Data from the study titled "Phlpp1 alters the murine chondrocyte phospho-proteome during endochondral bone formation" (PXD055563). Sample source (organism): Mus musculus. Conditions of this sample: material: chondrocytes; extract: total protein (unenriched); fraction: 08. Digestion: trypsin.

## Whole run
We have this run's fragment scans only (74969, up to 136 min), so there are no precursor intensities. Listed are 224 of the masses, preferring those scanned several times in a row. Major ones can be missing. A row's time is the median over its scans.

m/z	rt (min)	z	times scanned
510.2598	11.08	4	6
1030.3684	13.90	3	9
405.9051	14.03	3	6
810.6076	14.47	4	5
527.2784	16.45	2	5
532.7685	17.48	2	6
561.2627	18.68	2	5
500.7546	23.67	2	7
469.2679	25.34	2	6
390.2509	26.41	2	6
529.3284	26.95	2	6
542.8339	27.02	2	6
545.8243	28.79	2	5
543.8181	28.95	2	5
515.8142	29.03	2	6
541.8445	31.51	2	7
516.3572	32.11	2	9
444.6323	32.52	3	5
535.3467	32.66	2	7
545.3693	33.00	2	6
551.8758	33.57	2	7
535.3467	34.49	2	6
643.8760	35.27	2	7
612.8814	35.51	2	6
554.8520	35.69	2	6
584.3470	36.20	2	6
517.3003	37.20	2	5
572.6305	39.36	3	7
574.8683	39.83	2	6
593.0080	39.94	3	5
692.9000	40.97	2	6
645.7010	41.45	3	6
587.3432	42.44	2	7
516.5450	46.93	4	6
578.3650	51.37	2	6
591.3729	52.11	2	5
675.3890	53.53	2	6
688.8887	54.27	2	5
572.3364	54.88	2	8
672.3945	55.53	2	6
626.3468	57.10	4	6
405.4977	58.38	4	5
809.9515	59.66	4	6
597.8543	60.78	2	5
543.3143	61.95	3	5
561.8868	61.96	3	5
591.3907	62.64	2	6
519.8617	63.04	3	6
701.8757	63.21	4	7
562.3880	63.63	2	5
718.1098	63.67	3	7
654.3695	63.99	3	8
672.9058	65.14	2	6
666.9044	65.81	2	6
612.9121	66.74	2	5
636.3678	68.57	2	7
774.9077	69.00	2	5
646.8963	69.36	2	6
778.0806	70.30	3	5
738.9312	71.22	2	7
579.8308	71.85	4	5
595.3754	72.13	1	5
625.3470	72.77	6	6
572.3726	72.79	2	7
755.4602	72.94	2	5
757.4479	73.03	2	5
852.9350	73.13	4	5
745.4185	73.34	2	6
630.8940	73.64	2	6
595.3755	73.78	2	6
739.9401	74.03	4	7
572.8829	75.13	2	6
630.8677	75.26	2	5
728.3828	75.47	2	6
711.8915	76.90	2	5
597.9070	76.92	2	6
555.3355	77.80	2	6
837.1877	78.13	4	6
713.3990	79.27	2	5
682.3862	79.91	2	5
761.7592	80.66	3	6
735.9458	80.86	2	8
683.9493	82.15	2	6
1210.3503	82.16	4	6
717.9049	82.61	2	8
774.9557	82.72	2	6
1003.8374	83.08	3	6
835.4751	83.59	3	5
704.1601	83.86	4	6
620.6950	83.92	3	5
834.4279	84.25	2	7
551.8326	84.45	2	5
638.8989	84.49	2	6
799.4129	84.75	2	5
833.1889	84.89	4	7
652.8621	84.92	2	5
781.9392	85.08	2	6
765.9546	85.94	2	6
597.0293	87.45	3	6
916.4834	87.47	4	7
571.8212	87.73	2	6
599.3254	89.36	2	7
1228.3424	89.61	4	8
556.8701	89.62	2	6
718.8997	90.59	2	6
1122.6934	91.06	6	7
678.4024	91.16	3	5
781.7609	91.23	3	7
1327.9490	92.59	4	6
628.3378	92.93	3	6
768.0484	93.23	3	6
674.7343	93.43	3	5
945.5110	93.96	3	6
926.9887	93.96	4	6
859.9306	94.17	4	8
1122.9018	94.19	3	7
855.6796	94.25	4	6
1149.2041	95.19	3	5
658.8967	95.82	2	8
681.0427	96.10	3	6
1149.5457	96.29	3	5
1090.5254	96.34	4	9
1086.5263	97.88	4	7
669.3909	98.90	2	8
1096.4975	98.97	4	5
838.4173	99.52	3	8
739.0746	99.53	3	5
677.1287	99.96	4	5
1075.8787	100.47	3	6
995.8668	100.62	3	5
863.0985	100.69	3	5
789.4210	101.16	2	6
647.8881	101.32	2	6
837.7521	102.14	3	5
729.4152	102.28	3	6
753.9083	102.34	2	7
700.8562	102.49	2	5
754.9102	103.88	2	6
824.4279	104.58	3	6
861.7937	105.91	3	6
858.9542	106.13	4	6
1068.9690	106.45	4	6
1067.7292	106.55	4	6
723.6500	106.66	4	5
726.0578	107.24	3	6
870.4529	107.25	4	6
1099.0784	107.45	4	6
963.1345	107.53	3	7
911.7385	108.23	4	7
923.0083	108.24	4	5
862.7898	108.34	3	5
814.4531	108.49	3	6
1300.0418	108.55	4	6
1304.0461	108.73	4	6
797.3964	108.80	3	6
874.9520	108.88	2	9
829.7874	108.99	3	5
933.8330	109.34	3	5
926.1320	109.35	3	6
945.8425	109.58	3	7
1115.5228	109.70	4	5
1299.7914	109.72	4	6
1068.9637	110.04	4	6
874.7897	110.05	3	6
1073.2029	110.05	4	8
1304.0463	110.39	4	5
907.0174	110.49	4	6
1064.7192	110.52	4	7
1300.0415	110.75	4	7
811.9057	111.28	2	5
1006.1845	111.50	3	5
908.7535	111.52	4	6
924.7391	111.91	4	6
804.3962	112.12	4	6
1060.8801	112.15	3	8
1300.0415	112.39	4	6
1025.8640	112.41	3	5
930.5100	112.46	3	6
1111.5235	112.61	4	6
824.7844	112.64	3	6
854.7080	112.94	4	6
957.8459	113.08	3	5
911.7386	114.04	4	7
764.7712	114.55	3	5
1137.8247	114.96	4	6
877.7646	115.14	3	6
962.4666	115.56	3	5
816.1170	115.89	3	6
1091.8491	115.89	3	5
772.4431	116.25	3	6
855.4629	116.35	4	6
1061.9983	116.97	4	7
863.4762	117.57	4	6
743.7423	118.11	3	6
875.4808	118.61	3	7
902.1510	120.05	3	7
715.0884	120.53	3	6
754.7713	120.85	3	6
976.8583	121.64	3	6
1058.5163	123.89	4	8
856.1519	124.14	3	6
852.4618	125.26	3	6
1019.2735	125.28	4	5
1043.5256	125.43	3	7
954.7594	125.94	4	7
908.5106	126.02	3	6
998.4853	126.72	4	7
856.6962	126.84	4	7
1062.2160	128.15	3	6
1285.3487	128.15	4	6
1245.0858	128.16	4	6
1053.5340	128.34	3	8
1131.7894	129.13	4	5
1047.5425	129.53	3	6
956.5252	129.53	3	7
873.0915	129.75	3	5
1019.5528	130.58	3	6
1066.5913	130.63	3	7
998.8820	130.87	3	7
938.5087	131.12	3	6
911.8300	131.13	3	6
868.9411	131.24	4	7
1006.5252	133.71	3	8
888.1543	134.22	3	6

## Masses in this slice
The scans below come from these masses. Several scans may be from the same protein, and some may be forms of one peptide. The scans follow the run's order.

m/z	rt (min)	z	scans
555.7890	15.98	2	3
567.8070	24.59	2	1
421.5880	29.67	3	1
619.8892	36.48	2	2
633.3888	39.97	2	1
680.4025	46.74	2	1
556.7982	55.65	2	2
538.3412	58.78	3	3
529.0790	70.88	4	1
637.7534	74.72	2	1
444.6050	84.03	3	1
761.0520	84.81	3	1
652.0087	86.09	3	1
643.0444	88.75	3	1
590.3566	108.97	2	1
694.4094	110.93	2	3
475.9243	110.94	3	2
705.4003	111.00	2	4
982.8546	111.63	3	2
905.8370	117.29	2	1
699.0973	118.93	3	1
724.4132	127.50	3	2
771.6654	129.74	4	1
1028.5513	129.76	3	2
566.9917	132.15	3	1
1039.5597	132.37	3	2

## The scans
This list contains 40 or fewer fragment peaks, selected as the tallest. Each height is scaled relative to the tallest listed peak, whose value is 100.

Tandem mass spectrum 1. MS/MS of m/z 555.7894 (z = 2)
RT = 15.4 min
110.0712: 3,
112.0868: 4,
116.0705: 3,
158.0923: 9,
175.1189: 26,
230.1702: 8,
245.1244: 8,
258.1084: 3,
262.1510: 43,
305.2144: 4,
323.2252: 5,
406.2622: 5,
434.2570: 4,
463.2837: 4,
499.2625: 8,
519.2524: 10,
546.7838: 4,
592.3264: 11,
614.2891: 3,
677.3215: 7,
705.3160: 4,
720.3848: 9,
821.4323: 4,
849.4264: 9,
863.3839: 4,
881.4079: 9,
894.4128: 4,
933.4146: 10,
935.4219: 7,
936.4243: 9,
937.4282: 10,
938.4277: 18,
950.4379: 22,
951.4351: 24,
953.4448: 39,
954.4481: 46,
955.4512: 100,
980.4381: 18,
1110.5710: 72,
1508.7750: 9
Top candidate: [TMTpro]-TGEQESR
Est. probability: 0.90
Not ruled out: none close
Assigned peaks: 175.1189 is y1 | 262.1510 is y2 | 519.2524 is y4 | 705.3160 is y6 | 406.2622 is b1 | 463.2837 is b2 | 592.3264 is b3 | 720.3848 is b4 | 849.4264 is b5 | 158.0923 is y1-NH3 | 245.1244 is y2-NH3 | 821.4323 is a5 | 546.7838 is parent-H2O(2+) | 1110.5710 is parent | 112.0868 is Imm-R-NH3 | 305.2144 is intact tag

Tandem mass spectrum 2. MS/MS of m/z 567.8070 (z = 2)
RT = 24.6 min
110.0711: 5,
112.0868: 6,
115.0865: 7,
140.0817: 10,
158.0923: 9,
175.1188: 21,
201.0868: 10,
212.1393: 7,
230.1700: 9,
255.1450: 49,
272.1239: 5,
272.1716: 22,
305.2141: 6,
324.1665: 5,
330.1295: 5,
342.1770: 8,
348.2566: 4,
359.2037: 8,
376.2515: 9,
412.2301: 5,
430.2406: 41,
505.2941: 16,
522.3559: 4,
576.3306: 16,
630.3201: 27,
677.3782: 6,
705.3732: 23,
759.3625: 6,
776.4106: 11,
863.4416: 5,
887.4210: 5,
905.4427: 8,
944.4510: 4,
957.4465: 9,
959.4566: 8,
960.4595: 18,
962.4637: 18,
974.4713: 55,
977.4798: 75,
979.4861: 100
Top candidate: [TMTpro]-AEAEASPR
Est. probability: 0.99
Not ruled out: none close
Assigned peaks: 175.1188 is y1 | 272.1716 is y2 | 359.2037 is y3 | 430.2406 is y4 | 630.3201 is y6 | 759.3625 is y7 | 376.2515 is b1 | 505.2941 is b2 | 576.3306 is b3 | 705.3732 is b4 | 776.4106 is b5 | 863.4416 is b6 | 158.0923 is y1-NH3 | 255.1450 is y2-NH3 | 342.1770 is y3-NH3 | 412.2301 is y4-H2O | 348.2566 is a1 | 677.3782 is a4 | 201.0868 is EA internal | 272.1239 is AEA internal | 330.1295 is EAE internal | 112.0868 is Imm-R-NH3 | 305.2141 is intact tag

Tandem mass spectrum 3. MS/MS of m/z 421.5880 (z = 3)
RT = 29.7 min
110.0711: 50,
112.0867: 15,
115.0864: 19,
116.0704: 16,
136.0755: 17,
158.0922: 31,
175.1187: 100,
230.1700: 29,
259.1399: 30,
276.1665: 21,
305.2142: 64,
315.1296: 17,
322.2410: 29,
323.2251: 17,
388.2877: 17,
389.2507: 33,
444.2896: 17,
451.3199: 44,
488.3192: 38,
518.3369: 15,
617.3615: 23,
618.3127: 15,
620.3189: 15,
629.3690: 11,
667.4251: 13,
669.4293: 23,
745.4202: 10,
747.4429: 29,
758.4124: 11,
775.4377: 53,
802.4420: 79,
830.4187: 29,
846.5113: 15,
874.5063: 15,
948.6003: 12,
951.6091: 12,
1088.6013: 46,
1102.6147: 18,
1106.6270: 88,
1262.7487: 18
Top candidate: [TMTpro]-RGQEVLTR
Est. probability: 0.99
Not ruled out: none close
Assigned peaks: 175.1187 is y1 | 276.1665 is y2 | 389.2507 is y3 | 488.3192 is y4 | 617.3615 is y5 | 745.4202 is y6 | 802.4420 is y7 | 518.3369 is b2 | 775.4377 is b4 | 874.5063 is b5 | 158.0922 is y1-NH3 | 259.1399 is y2-NH3 | 629.3690 is b3-NH3 | 758.4124 is b4-NH3 | 747.4429 is a4 | 846.5113 is a5 | 1262.7487 is parent | 315.1296 is GQE internal | 112.0867 is Imm-R-NH3 | 305.2142 is intact tag

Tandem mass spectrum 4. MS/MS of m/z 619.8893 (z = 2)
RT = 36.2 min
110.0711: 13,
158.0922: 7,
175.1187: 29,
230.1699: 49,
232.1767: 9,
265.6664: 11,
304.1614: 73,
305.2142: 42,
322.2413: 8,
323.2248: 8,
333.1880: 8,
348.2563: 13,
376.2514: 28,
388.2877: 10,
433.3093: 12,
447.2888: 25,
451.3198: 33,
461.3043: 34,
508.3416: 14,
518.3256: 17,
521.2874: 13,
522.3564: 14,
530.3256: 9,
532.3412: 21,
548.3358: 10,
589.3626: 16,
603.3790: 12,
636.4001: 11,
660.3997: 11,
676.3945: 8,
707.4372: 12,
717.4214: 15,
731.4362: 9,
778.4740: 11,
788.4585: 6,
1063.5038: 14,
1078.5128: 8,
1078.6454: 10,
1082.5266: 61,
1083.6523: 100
Top candidate: [TMTpro]-AAAAQAK[TMTpro]
Est. probability: 0.99
Not ruled out: none close
Assigned peaks: 451.3198 is y1 | 522.3564 is y2 | 376.2514 is b1 | 447.2888 is b2 | 518.3256 is b3 | 589.3626 is b4 | 717.4214 is b5 | 788.4585 is b6 | 433.3093 is y1-H2O | 348.2563 is a1 | 305.2142 is intact tag

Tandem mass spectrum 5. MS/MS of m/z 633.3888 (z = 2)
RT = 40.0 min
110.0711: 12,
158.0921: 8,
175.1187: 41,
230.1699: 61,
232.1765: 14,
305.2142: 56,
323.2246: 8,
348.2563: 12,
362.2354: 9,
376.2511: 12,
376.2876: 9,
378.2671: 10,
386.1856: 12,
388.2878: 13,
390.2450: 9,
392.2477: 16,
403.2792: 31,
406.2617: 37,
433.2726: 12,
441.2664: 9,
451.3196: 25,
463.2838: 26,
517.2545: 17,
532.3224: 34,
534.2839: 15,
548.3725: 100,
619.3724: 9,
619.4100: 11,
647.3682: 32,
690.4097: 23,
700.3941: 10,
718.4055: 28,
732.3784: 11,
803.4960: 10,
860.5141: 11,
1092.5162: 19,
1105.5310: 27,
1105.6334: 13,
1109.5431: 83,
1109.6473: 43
Top candidate: [TMTpro]-TGPSAPK[TMTpro]
Est. probability: 0.99
Not ruled out: none close
Assigned peaks: 451.3196 is y1 | 548.3725 is y2 | 619.4100 is y3 | 803.4960 is y5 | 860.5141 is y6 | 406.2617 is b1 | 463.2838 is b2 | 647.3682 is b4 | 718.4055 is b5 | 700.3941 is b5-H2O | 378.2671 is a1 | 619.3724 is a4 | 690.4097 is a5 | 305.2142 is intact tag

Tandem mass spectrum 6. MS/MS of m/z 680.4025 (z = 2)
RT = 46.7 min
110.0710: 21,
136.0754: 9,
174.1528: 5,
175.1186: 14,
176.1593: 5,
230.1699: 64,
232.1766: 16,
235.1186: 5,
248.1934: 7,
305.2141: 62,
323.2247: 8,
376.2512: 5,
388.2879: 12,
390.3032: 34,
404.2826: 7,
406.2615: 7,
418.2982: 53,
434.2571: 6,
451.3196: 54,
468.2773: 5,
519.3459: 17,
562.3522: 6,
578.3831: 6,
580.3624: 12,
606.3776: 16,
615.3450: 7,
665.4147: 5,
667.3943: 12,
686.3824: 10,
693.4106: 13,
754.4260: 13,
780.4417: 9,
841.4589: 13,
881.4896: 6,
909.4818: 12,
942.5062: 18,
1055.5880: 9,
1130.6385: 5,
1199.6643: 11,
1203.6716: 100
Top candidate: [TMTpro]-LTSSSEK[TMTpro]
Est. probability: 0.99
Not ruled out: none close
Assigned peaks: 451.3196 is y1 | 580.3624 is y2 | 667.3943 is y3 | 754.4260 is y4 | 841.4589 is y5 | 942.5062 is y6 | 418.2982 is b1 | 519.3459 is b2 | 606.3776 is b3 | 693.4106 is b4 | 780.4417 is b5 | 909.4818 is b6 | 562.3522 is y2-H2O | 390.3032 is a1 | 578.3831 is a3 | 665.4147 is a4 | 881.4896 is a6 | 305.2141 is intact tag

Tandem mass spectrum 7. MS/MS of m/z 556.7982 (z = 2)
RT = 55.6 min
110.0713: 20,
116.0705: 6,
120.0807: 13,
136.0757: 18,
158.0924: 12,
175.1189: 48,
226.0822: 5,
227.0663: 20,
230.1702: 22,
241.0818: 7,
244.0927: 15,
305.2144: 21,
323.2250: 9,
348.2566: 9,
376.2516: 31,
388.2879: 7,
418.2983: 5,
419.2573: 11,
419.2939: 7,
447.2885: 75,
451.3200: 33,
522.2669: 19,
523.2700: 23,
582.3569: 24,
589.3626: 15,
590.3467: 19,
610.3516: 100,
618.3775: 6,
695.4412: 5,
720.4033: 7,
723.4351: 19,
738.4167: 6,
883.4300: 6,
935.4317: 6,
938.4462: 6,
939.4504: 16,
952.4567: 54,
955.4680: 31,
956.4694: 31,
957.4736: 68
Top candidate: [TMTpro]-NLGMSMR
Est. probability: 0.90
Not ruled out: none close
Assigned peaks: 175.1189 is y1 | 419.2573 is b1 | 589.3626 is b3 | 720.4033 is b4 | 158.0924 is y1-NH3 | 305.2144 is intact tag

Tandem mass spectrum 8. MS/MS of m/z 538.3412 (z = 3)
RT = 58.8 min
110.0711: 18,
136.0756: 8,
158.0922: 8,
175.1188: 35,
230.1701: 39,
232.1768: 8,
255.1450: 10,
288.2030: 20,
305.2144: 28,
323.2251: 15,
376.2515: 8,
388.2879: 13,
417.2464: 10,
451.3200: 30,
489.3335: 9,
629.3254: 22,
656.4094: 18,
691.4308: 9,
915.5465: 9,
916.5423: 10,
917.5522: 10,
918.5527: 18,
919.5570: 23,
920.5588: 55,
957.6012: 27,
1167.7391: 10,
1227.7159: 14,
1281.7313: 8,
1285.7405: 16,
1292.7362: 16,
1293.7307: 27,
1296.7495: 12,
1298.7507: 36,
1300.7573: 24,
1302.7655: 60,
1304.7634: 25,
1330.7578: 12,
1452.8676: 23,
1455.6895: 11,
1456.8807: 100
Top candidate: [TMTpro]-YGK[TMTpro]PILASR
Est. probability: 0.90
Not ruled out: none close
Assigned peaks: 175.1188 is y1 | 656.4094 is y6 | 957.6012 is b3 | 1167.7391 is b5 | 158.0922 is y1-NH3 | 136.0756 is Imm-Y | 305.2144 is intact tag

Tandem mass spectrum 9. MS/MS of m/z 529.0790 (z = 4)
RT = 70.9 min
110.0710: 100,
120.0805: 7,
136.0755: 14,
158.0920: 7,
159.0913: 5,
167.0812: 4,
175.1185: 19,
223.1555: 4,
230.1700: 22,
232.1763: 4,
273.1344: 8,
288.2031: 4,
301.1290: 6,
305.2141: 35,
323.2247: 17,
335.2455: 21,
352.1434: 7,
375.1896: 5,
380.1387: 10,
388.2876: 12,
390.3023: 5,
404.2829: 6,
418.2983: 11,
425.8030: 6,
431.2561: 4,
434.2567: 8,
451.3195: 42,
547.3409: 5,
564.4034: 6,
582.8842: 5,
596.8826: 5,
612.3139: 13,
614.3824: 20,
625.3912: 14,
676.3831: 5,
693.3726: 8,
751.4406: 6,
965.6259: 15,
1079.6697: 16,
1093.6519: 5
Top candidate: [TMTpro]-LK[TMTpro]DNLGIHYK[TMTpro]
Est. probability: 0.99
Not ruled out: none close
Assigned peaks: 451.3195 is y1 | 614.3824 is y2 | 751.4406 is y3 | 418.2983 is b1 | 425.8030 is b2(2+) | 965.6259 is b3 | 1079.6697 is b4 | 596.8826 is b5(2+) | 625.3912 is b6(2+) | 390.3023 is a1 | 273.1344 is HY-CO internal | 301.1290 is HY internal | 110.0710 is Imm-H | 136.0755 is Imm-Y | 305.2141 is intact tag

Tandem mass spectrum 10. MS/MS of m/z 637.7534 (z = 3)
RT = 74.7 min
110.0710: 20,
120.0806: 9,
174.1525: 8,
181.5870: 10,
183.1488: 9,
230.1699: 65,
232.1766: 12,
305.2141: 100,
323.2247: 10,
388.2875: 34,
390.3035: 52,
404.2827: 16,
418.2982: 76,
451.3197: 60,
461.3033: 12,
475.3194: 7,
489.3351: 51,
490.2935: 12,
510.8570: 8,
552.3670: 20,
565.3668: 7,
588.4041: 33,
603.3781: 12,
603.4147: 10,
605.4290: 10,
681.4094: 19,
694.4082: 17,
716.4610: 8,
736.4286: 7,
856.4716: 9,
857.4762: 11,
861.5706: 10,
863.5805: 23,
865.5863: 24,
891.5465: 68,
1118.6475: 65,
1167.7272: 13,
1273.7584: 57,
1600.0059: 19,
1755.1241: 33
Top candidate: [TMTpro]-LAVK[TMTpro]PIETK[TMTpro]
Est. probability: 0.99
Not ruled out: none close
Assigned peaks: 451.3197 is y1 | 552.3670 is y2 | 681.4094 is y3 | 891.5465 is y5 | 418.2982 is b1 | 489.3351 is b2 | 588.4041 is b3 | 510.8570 is b4(2+) | 390.3035 is a1 | 603.4147 is AVK[TMTpro] internal | 305.2141 is intact tag

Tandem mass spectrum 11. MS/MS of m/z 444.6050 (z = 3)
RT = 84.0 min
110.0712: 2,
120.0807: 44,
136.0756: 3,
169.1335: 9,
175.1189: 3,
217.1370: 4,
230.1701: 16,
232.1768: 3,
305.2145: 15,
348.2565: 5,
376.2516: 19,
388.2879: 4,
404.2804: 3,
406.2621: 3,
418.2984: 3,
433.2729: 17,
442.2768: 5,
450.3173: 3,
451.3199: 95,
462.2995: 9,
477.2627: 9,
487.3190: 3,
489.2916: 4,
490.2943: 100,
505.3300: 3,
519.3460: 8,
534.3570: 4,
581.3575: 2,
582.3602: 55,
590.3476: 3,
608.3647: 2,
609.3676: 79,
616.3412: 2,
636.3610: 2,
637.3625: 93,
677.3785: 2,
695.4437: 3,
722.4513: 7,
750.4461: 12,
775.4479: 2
Top candidate: [TMTpro]-AGGFLMK[TMTpro]
Est. probability: 0.99
Not ruled out: none close
Assigned peaks: 451.3199 is y1 | 582.3602 is y2 | 695.4437 is y3 | 376.2516 is b1 | 433.2729 is b2 | 490.2943 is b3 | 637.3625 is b4 | 750.4461 is b5 | 348.2565 is a1 | 462.2995 is a3 | 609.3676 is a4 | 722.4513 is a5 | 120.0807 is Imm-F | 305.2145 is intact tag

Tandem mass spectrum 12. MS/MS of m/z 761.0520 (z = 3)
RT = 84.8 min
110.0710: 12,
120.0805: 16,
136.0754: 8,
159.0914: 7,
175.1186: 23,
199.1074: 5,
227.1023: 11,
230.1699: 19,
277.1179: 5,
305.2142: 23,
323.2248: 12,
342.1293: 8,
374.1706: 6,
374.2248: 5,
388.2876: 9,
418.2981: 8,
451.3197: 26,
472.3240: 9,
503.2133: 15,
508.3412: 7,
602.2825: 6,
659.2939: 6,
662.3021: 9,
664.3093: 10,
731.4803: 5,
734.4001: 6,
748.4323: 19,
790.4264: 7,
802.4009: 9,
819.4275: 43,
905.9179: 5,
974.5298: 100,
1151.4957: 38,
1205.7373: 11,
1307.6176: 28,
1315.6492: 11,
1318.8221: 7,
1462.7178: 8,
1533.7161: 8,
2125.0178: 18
Top candidate: [TMTpro]-ERNDFPEDPEFEVVVR
Est. probability: 0.90
Not ruled out: none close
Assigned peaks: 175.1186 is y1 | 472.3240 is y4 | 748.4323 is y6 | 974.5298 is y8 | 1315.6492 is y11 | 1462.7178 is y12 | 819.4275 is b4 | 1307.6176 is b8 | 1533.7161 is b10 | 802.4009 is b4-NH3 | 199.1074 is PE-CO internal | 227.1023 is PE internal | 277.1179 is EF internal | 342.1293 is PED internal | 374.1706 is FPE internal | 503.2133 is PEFE internal | 602.2825 is PEFEV internal | 120.0805 is Imm-F | 305.2142 is intact tag

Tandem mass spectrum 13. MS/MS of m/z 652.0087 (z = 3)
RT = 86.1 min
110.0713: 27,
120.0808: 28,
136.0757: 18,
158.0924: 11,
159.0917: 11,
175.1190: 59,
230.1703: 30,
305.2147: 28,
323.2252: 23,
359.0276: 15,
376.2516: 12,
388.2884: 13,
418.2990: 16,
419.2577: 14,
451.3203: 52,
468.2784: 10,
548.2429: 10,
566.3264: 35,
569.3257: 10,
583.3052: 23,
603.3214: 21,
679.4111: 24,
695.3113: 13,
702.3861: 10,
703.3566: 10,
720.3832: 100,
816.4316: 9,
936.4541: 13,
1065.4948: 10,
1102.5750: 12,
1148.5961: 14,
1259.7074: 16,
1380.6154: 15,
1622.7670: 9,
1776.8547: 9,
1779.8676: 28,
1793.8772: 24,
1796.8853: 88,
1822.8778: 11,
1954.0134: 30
Top candidate: [TMTpro]-IRWEELQFGNSDR
Est. probability: 0.99
Not ruled out: none close
Assigned peaks: 175.1190 is y1 | 548.2429 is y5 | 695.3113 is y6 | 936.4541 is y8 | 1065.4948 is y9 | 1380.6154 is y11 | 418.2990 is b1 | 566.3264 is b6(2+) | 1259.7074 is b7 | 158.0924 is y1-NH3 | 1954.0134 is parent | 120.0808 is Imm-F | 159.0917 is Imm-W | 305.2147 is intact tag

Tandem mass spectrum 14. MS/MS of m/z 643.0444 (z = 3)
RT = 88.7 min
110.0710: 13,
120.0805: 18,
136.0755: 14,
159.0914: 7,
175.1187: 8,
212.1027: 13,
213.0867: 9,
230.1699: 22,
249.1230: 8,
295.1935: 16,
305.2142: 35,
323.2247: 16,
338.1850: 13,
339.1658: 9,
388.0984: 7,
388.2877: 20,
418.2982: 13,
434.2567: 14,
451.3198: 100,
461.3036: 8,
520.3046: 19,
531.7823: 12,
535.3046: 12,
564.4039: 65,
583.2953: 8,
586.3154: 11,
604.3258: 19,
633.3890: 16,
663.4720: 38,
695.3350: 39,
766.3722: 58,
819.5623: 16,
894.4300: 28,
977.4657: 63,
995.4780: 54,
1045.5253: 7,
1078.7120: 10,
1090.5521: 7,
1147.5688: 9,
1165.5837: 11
Top candidate: [TMTpro]-ETC[Carbamidomethyl]AQTLGVVLK[TMTpro]
Est. probability: 0.99
Not ruled out: none close
Assigned peaks: 451.3198 is y1 | 564.4039 is y2 | 663.4720 is y3 | 819.5623 is y5 | 434.2567 is b1 | 535.3046 is b2 | 695.3350 is b3 | 766.3722 is b4 | 894.4300 is b5 | 995.4780 is b6 | 1165.5837 is b8 | 977.4657 is b6-H2O | 1090.5521 is b7-H2O | 1147.5688 is b8-H2O | 305.2142 is intact tag

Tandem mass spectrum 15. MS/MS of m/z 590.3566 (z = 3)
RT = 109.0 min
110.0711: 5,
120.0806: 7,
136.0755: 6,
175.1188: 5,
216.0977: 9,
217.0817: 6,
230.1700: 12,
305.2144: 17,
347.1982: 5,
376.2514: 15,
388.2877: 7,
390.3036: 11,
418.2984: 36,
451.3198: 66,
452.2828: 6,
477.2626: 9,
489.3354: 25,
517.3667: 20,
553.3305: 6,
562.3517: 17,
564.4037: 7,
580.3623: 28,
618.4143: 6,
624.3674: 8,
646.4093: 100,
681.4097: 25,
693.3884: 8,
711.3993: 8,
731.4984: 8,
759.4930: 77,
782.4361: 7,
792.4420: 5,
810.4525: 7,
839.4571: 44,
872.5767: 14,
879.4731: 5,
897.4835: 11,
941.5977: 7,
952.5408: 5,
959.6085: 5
Top candidate: [TMTpro]-IVELLSETEK[TMTpro]
Est. probability: 0.99
Not ruled out: none close
Assigned peaks: 451.3198 is y1 | 580.3623 is y2 | 681.4097 is y3 | 810.4525 is y4 | 897.4835 is y5 | 418.2984 is b1 | 517.3667 is b2 | 646.4093 is b3 | 759.4930 is b4 | 872.5767 is b5 | 959.6085 is b6 | 562.3517 is y2-H2O | 792.4420 is y4-H2O | 879.4731 is y5-H2O | 553.3305 is y7-H2O(2+) | 941.5977 is b6-H2O | 390.3036 is a1 | 618.4143 is a3 | 731.4984 is a4 | 217.0817 is SE internal | 305.2144 is intact tag

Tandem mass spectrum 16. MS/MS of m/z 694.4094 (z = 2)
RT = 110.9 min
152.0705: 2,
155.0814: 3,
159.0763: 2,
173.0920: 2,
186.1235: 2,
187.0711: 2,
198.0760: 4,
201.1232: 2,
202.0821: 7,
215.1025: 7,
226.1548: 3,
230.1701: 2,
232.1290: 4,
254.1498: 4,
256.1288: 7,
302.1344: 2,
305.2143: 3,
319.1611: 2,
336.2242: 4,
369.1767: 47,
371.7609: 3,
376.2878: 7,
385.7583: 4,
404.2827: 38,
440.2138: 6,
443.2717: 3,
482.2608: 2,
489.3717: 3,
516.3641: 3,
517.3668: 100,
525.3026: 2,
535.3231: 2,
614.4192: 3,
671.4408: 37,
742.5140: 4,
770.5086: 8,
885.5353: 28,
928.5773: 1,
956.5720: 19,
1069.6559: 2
Top candidate: [TMTpro]-VLPGVDALSNV
Est. probability: 0.99
Not ruled out: none close
Assigned peaks: 232.1290 is y2 | 319.1611 is y3 | 404.2827 is b1 | 517.3668 is b2 | 614.4192 is b3 | 671.4408 is b4 | 770.5086 is b5 | 885.5353 is b6 | 956.5720 is b7 | 1069.6559 is b8 | 215.1025 is y2-NH3 | 302.1344 is y3-NH3 | 376.2878 is a1 | 489.3717 is a2 | 742.5140 is a5 | 928.5773 is a7 | 155.0814 is PG internal | 159.0763 is DA-CO internal | 187.0711 is DA internal | 201.1232 is LS internal | 202.0821 is SN internal | 254.1498 is PGV internal | 369.1767 is PGVD internal | 440.2138 is PGVDA internal | 305.2143 is intact tag

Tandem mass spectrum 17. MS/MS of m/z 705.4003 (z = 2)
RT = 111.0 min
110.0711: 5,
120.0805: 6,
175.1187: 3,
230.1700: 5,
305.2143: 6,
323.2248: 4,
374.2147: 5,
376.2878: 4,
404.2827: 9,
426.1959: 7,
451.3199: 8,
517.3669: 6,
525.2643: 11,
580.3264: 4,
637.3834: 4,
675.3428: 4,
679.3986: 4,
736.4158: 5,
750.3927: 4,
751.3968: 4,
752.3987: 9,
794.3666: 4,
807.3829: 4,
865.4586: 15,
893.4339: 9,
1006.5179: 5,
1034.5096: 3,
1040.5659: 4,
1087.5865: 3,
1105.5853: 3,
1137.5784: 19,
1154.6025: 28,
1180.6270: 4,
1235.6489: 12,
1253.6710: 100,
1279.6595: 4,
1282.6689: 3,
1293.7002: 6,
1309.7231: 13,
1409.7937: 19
Top candidate: [TMTpro]-VLPGVDALSNV with a sodium ion in place of a proton (+21.982 Da); the site is not settled
Est. probability: 0.35
Not ruled out: none close
Assigned peaks: 893.4339 is y9 | 1006.5179 is y10 | 404.2827 is b1 | 517.3669 is b2 | 376.2878 is a1 | 1409.7937 is parent | 305.2143 is intact tag

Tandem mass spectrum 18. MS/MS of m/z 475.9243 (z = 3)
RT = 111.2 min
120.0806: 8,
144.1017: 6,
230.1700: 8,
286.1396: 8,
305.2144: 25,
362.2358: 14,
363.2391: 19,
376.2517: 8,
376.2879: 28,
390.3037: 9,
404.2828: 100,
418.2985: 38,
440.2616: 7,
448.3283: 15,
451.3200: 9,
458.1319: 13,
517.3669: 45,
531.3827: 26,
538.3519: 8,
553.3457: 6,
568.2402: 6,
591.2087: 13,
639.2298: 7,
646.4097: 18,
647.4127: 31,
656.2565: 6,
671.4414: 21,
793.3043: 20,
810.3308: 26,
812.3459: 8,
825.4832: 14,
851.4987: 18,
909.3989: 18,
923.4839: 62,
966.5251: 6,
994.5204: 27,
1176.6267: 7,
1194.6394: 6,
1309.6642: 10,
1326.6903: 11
Against scan 16, this peptide measures about 37.95 Da heavier. Shared peaks include scan 16's b1, b2 and b4. Moved by the same mass: scan 16's b6 to 923.4839, b7 to 994.5204.
Top candidate: [TMTpro]-VLPGVDALSNV with a calcium ion in place of two protons (+37.947 Da); the site is not settled
Est. probability: 0.90
Not ruled out: none close
Assigned peaks: 656.2565 is y6 | 812.3459 is y8 | 909.3989 is y9 | 404.2828 is b1 | 517.3669 is b2 | 671.4414 is b4 | 923.4839 is b6 | 994.5204 is b7 | 1194.6394 is b9 | 639.2298 is y6-NH3 | 1176.6267 is b9-H2O | 376.2879 is a1 | 966.5251 is a7 | 305.2144 is intact tag

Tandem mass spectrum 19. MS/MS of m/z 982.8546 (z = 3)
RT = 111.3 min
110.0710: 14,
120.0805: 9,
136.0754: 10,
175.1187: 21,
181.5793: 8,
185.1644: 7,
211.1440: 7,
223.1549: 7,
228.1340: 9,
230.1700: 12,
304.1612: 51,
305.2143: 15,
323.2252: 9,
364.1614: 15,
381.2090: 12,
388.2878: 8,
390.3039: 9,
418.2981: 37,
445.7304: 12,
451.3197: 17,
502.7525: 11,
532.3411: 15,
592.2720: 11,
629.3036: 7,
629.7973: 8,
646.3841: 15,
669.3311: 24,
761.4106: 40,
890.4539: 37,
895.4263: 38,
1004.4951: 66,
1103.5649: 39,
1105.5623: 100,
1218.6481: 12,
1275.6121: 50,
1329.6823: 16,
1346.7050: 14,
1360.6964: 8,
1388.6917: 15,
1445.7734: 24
Top candidate: [TMTpro]-LNNDENVDGLLVQLPLPEHIDER
Est. probability: 0.99
Not ruled out: none close
Assigned peaks: 175.1187 is y1 | 304.1612 is y2 | 669.3311 is y5 | 895.4263 is y7 | 1105.5623 is y9 | 1218.6481 is y10 | 1346.7050 is y11 | 1445.7734 is y12 | 418.2981 is b1 | 532.3411 is b2 | 646.3841 is b3 | 761.4106 is b4 | 890.4539 is b5 | 1004.4951 is b6 | 1103.5649 is b7 | 1275.6121 is b9 | 1388.6917 is b10 | 1329.6823 is y11-NH3 | 390.3039 is a1 | 1360.6964 is a10 | 211.1440 is LP internal | 228.1340 is VQ internal | 364.1614 is PEH internal | 592.2720 is PEHID internal | 110.0710 is Imm-H | 305.2143 is intact tag

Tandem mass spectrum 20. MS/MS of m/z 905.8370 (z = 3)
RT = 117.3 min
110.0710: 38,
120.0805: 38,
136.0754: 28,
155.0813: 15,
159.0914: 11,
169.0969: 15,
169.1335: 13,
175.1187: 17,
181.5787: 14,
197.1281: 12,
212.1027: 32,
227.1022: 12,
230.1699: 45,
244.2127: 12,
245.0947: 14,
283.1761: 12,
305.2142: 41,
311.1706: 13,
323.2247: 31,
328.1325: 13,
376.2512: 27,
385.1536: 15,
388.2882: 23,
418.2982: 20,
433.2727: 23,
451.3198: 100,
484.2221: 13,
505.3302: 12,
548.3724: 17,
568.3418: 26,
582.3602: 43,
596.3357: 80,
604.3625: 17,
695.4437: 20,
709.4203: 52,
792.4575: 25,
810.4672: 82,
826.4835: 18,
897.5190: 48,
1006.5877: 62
Top candidate: [TMTpro]-AGYITPVP[Oxidation]GGVGPMTVAMLMK[TMTpro] via the M+1 peak
Est. probability: 0.65
Not ruled out: [TMTpro]-AGYITPVPGGVGPM[Oxidation]TVAMLMK[TMTpro] via the M+1 peak [0.30]
Assigned peaks for the first candidate: 451.3198 is y1 | 582.3602 is y2 | 695.4437 is y3 | 826.4835 is y4 | 897.5190 is y5 | 376.2512 is b1 | 433.2727 is b2 | 596.3357 is b3 | 709.4203 is b4 | 810.4672 is b5 | 1006.5877 is b7 | 792.4575 is b5-H2O | 568.3418 is a3 | 155.0813 is GP internal | 169.1335 is PV-CO internal | 197.1281 is PV internal | 311.1706 is GVGP internal | 136.0754 is Imm-Y | 305.2142 is intact tag

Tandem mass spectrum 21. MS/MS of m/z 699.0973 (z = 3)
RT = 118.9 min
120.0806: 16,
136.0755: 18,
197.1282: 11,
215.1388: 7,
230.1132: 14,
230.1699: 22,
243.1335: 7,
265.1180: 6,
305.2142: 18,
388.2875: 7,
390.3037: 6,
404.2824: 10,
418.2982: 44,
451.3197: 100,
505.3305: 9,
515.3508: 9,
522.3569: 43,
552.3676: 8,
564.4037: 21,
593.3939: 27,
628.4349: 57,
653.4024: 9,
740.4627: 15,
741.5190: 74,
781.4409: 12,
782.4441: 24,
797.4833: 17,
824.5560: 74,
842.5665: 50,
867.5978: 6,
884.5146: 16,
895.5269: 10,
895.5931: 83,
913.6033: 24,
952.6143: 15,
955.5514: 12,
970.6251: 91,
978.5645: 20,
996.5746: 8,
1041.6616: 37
Top candidate: [TMTpro]-LPLLTAGAVASGFAAK[TMTpro]
Est. probability: 0.99
Not ruled out: none close
Assigned peaks: 451.3197 is y1 | 522.3569 is y2 | 593.3939 is y3 | 740.4627 is y4 | 797.4833 is y5 | 884.5146 is y6 | 955.5514 is y7 | 418.2982 is b1 | 515.3508 is b2 | 628.4349 is b3 | 741.5190 is b4 | 842.5665 is b5 | 913.6033 is b6 | 970.6251 is b7 | 1041.6616 is b8 | 505.3305 is y2-NH3 | 824.5560 is b5-H2O | 895.5931 is b6-H2O | 952.6143 is b7-H2O | 390.3037 is a1 | 197.1282 is LT-H2O internal | 215.1388 is LT internal | 230.1132 is TAG internal | 120.0806 is Imm-F | 305.2142 is intact tag

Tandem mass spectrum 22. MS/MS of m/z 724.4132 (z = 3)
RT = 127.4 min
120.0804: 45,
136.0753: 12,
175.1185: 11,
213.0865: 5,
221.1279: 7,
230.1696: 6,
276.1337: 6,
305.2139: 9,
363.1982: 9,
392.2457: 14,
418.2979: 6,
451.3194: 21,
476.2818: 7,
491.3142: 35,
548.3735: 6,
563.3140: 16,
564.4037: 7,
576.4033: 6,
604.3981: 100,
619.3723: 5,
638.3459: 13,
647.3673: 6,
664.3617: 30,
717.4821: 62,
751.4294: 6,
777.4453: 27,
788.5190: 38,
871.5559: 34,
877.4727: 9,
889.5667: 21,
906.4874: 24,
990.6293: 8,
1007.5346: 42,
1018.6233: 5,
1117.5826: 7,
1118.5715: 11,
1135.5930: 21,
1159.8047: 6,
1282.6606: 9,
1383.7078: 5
Top candidate: [TMTpro]-SVLLATFQTELTSLSTR
Est. probability: 0.99
Not ruled out: none close
Assigned peaks: 175.1185 is y1 | 363.1982 is y3 | 476.2818 is y4 | 563.3140 is y5 | 664.3617 is y6 | 777.4453 is y7 | 906.4874 is y8 | 1007.5346 is y9 | 1135.5930 is y10 | 1282.6606 is y11 | 1383.7078 is y12 | 392.2457 is b1 | 491.3142 is b2 | 604.3981 is b3 | 717.4821 is b4 | 788.5190 is b5 | 889.5667 is b6 | 1117.5826 is y10-H2O | 1118.5715 is y10-NH3 | 871.5559 is b6-H2O | 1018.6233 is b7-H2O | 576.4033 is a3 | 276.1337 is FQ internal | 120.0804 is Imm-F | 305.2139 is intact tag

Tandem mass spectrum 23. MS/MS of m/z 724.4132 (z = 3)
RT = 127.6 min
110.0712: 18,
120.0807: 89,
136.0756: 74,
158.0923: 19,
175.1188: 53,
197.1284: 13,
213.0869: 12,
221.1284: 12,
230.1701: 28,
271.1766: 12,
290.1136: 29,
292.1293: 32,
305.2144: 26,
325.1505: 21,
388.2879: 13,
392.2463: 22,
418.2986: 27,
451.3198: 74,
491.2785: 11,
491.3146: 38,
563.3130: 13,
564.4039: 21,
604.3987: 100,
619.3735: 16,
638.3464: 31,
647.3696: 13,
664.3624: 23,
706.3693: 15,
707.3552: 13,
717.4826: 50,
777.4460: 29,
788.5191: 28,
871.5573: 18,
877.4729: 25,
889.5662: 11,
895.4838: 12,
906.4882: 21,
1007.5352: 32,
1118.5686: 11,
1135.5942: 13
Same precursor as scan 22 and at about the same time. The peaks in common include that scan's b6, y1, y5, y6, y7, y8, y9 and y10.
Top candidate: [TMTpro]-SVLLATFQTELTSLSTR
Est. probability: 0.99
Not ruled out: none close
Assigned peaks: 175.1188 is y1 | 563.3130 is y5 | 664.3624 is y6 | 777.4460 is y7 | 906.4882 is y8 | 1007.5352 is y9 | 1135.5942 is y10 | 392.2463 is b1 | 491.3146 is b2 | 604.3987 is b3 | 717.4826 is b4 | 788.5191 is b5 | 889.5662 is b6 | 158.0923 is y1-NH3 | 1118.5686 is y10-NH3 | 871.5573 is b6-H2O | 120.0807 is Imm-F | 305.2144 is intact tag

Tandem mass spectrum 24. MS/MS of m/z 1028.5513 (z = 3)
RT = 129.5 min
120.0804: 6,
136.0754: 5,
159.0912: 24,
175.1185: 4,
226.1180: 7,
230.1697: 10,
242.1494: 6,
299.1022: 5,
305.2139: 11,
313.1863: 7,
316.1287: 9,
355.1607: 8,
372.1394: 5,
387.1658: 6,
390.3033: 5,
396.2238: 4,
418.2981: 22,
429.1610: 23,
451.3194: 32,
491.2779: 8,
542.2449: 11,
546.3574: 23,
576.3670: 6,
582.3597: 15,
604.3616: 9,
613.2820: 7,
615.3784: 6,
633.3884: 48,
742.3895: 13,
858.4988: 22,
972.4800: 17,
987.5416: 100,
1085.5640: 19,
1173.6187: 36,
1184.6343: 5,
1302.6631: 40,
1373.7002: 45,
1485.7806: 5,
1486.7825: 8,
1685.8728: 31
Top candidate: [TMTpro]-IQSPQEWEAIQALTVLETC[Carbamidomethyl]MK[TMTpro]
Est. probability: 0.99
Not ruled out: none close
Assigned peaks: 451.3194 is y1 | 582.3597 is y2 | 742.3895 is y3 | 972.4800 is y5 | 1085.5640 is y6 | 1184.6343 is y7 | 418.2981 is b1 | 546.3574 is b2 | 633.3884 is b3 | 858.4988 is b5 | 987.5416 is b6 | 1173.6187 is b7 | 1302.6631 is b8 | 1373.7002 is b9 | 1486.7825 is b10 | 1685.8728 is b12 | 615.3784 is b3-H2O | 390.3033 is a1 | 226.1180 is PQ internal | 242.1494 is IQ internal | 313.1863 is AIQ internal | 316.1287 is EW internal | 355.1607 is PQE internal | 387.1658 is WEA internal | 159.0912 is Imm-W | 305.2139 is intact tag

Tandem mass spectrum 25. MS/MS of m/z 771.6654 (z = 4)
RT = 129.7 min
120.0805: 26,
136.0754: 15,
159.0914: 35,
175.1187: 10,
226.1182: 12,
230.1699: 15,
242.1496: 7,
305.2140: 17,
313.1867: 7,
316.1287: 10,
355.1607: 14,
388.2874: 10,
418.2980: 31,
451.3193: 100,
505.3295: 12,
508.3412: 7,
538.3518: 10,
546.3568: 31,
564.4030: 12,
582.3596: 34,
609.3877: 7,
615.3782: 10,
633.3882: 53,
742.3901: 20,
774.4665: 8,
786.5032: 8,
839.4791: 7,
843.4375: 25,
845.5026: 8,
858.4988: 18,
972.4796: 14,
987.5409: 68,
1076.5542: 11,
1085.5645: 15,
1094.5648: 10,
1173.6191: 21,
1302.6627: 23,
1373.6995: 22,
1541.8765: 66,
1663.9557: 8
The same neutral mass as scan 24, in a different charge state and at about the same time. Recurring here: that scan's b7, b8, b9, y1, y2, y3, y5 and y6.
Top candidate: [TMTpro]-IQSPQEWEAIQALTVLETC[Carbamidomethyl]MK[TMTpro]
Est. probability: 0.99
Not ruled out: none close
Assigned peaks: 451.3193 is y1 | 582.3596 is y2 | 742.3901 is y3 | 843.4375 is y4 | 972.4796 is y5 | 1085.5645 is y6 | 418.2980 is b1 | 546.3568 is b2 | 633.3882 is b3 | 858.4988 is b5 | 987.5409 is b6 | 1173.6191 is b7 | 1302.6627 is b8 | 1373.6995 is b9 | 615.3782 is b3-H2O | 226.1182 is PQ internal | 242.1496 is IQ internal | 313.1867 is AIQ internal | 316.1287 is EW internal | 355.1607 is PQE internal | 159.0914 is Imm-W | 305.2140 is intact tag

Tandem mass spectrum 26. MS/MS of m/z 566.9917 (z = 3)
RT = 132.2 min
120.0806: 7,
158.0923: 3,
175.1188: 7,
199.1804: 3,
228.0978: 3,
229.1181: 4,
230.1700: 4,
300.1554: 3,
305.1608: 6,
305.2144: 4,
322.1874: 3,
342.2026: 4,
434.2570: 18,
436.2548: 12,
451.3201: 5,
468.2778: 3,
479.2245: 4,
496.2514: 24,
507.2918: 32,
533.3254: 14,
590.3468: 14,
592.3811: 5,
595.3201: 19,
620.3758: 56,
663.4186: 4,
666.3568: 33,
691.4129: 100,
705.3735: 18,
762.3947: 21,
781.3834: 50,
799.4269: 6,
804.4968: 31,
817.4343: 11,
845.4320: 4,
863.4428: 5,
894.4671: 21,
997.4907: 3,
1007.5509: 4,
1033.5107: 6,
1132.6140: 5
Top candidate: [TMTpro]-MALALLDAVSSFR via the M+1 peak
Est. probability: 0.99
Not ruled out: none close
Assigned peaks: 175.1188 is y1 | 322.1874 is y2 | 496.2514 is y4 | 595.3201 is y5 | 666.3568 is y6 | 781.3834 is y7 | 894.4671 is y8 | 1007.5509 is y9 | 436.2548 is b1 | 507.2918 is b2 | 620.3758 is b3 | 691.4129 is b4 | 804.4968 is b5 | 158.0923 is y1-NH3 | 305.1608 is y2-NH3 | 479.2245 is y4-NH3 | 592.3811 is a3 | 663.4186 is a4 | 229.1181 is LD internal | 300.1554 is LDA internal | 342.2026 is LLD internal | 120.0806 is Imm-F | 305.2144 is intact tag

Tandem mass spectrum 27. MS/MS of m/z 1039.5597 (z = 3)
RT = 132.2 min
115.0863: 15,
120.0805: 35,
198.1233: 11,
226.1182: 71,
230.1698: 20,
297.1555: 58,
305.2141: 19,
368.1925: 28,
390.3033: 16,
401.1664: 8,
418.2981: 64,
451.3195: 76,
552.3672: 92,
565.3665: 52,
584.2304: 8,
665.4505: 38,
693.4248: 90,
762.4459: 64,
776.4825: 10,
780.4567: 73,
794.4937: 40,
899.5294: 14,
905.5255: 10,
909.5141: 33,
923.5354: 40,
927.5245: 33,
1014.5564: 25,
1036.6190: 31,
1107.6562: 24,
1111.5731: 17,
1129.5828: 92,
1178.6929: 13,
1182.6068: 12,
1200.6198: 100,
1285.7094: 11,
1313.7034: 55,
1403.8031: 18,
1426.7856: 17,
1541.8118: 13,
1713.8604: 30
Top candidate: [TMTpro]-LFQSFSDALIDGDPQAALEELTK[TMTpro]
Est. probability: 0.99
Not ruled out: none close
Assigned peaks: 451.3195 is y1 | 552.3672 is y2 | 665.4505 is y3 | 794.4937 is y4 | 923.5354 is y5 | 1036.6190 is y6 | 1107.6562 is y7 | 1178.6929 is y8 | 1403.8031 is y10 | 418.2981 is b1 | 565.3665 is b2 | 693.4248 is b3 | 780.4567 is b4 | 927.5245 is b5 | 1014.5564 is b6 | 1129.5828 is b7 | 1200.6198 is b8 | 1313.7034 is b9 | 1426.7856 is b10 | 1541.8118 is b11 | 1713.8604 is b13 | 776.4825 is y4-H2O | 905.5255 is y5-H2O | 762.4459 is b4-H2O | 909.5141 is b5-H2O | 1111.5731 is b7-H2O | 1182.6068 is b8-H2O | 390.3033 is a1 | 899.5294 is a5 | 1285.7094 is a9 | 198.1233 is PQ-CO internal | 226.1182 is PQ internal | 297.1555 is PQA internal | 368.1925 is PQAA internal | 401.1664 is IDGD internal | 120.0805 is Imm-F | 305.2141 is intact tag

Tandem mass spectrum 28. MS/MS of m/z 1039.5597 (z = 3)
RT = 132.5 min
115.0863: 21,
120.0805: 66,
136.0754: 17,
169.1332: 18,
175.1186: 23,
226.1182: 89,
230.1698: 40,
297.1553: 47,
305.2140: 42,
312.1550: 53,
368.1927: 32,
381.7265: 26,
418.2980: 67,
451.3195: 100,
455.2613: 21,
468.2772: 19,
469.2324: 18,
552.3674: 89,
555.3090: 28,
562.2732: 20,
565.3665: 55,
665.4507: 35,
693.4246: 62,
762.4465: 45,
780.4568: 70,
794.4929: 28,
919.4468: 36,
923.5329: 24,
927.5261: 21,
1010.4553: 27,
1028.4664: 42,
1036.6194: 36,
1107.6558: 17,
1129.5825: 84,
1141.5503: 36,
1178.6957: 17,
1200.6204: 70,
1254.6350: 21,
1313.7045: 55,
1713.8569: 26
Same precursor as scan 27 and at about the same time. Shared peaks include that scan's y1, y2, y3, y4, y5, y6, y7 and y8.
Top candidate: [TMTpro]-LFQSFSDALIDGDPQAALEELTK[TMTpro]
Est. probability: 0.99
Not ruled out: none close
Assigned peaks: 451.3195 is y1 | 552.3674 is y2 | 665.4507 is y3 | 794.4929 is y4 | 923.5329 is y5 | 1036.6194 is y6 | 1107.6558 is y7 | 1178.6957 is y8 | 418.2980 is b1 | 565.3665 is b2 | 693.4246 is b3 | 780.4568 is b4 | 927.5261 is b5 | 1129.5825 is b7 | 1200.6204 is b8 | 1313.7045 is b9 | 1713.8569 is b13 | 762.4465 is b4-H2O | 226.1182 is PQ internal | 297.1553 is PQA internal | 368.1927 is PQAA internal | 120.0805 is Imm-F | 305.2140 is intact tag

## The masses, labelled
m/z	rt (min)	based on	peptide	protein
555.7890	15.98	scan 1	[TMTpro]-TGEQESR	Akap9
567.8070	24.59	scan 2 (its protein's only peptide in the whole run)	[TMTpro]-AEAEASPR	Ccdc8 (rests on one peptide)
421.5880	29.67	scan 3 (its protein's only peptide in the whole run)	[TMTpro]-RGQEVLTR	Acad11 (rests on one peptide)
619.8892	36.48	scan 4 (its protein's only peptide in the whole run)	[TMTpro]-AAAAQAK[TMTpro]	Rxylt1 (rests on one peptide)
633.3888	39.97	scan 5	[TMTpro]-TGPSAPK[TMTpro]	Npr2
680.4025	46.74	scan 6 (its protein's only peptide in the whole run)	[TMTpro]-LTSSSEK[TMTpro]	Use1 (rests on one peptide)
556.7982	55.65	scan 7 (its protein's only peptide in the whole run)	[TMTpro]-NLGMSMR	Zmat2 (rests on one peptide)
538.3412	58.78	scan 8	[TMTpro]-YGK[TMTpro]PILASR	Btaf1
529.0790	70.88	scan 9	[TMTpro]-LK[TMTpro]DNLGIHYK[TMTpro]	Akap9
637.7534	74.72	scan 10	[TMTpro]-LAVK[TMTpro]PIETK[TMTpro]	Psme3ip1
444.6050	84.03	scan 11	[TMTpro]-AGGFLMK[TMTpro]	Pgk1
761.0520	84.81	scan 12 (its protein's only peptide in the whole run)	[TMTpro]-ERNDFPEDPEFEVVVR	Pi4k2a (rests on one peptide)
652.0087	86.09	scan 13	[TMTpro]-IRWEELQFGNSDR	Npr2
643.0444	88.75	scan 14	[TMTpro]-ETC[Carbamidomethyl]AQTLGVVLK[TMTpro]	Btaf1
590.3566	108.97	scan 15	[TMTpro]-IVELLSETEK[TMTpro]	Akap9
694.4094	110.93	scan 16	[TMTpro]-VLPGVDALSNV	Pgk1
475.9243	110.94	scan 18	[TMTpro]-VLPGVDALSNV plus a calcium ion in place of two protons (+37.947 Da), site not determined	Pgk1
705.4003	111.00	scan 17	[TMTpro]-VLPGVDALSNV, carrying a sodium ion in place of a proton (+21.982 Da) at an undetermined site (only a guess)	Pgk1, if the peptide is right
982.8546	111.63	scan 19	[TMTpro]-LNNDENVDGLLVQLPLPEHIDER	Mthfd2
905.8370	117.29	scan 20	[TMTpro]-AGYITPVP[Oxidation]GGVGPMTVAMLMK[TMTpro] via the M+1 peak (site uncertain)	Mthfd2
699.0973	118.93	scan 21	[TMTpro]-LPLLTAGAVASGFAAK[TMTpro]	Npr2
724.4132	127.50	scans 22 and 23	[TMTpro]-SVLLATFQTELTSLSTR	Akap9
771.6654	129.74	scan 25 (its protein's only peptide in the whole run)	[TMTpro]-IQSPQEWEAIQALTVLETC[Carbamidomethyl]MK[TMTpro]	Gga1 (rests on one peptide)
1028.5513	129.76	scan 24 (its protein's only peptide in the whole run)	[TMTpro]-IQSPQEWEAIQALTVLETC[Carbamidomethyl]MK[TMTpro]	Gga1 (rests on one peptide)
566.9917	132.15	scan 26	[TMTpro]-MALALLDAVSSFR via the M+1 peak	Npr2
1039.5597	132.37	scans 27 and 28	[TMTpro]-LFQSFSDALIDGDPQAALEELTK[TMTpro]	Sugt1

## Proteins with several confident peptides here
- Scans 1, 9, 15, 22 and 23: 4 peptides of A-kinase anchor protein 9 (Akap9, Q70FJ1). These scans cover residues 634-643, 2660-2666, 2932-2948 and 3250-3259 of its 3797 residues.
- Scans 5, 13, 21 and 26: 4 peptides of Atrial natriuretic peptide receptor 2 (Npr2, Q6VVW5). These scans cover residues 117-132, 142-148, 494-506 and 933-945 of its 1047 residues.
- Scans 8 and 14: 2 peptides of B-TFIID TATA-box binding protein associated factor 1 (Btaf1, E9QAE3). These scans cover residues 368-379 and 1464-1472 of its 1848 residues.
- Scans 11, 16 and 18: 2 peptides of Phosphoglycerate kinase 1 (Pgk1, P09411). These scans cover residues 185-191 and 407-417 of its 417 residues. Scan 17 may belong here too.
- Scans 19 and 20: 2 peptides of Bifunctional methylenetetrahydrofolate dehydrogenase/cyclohydrolase, mitochondrial (Mthfd2, P18155). These scans cover residues 120-142 and 302-322 of its 350 residues.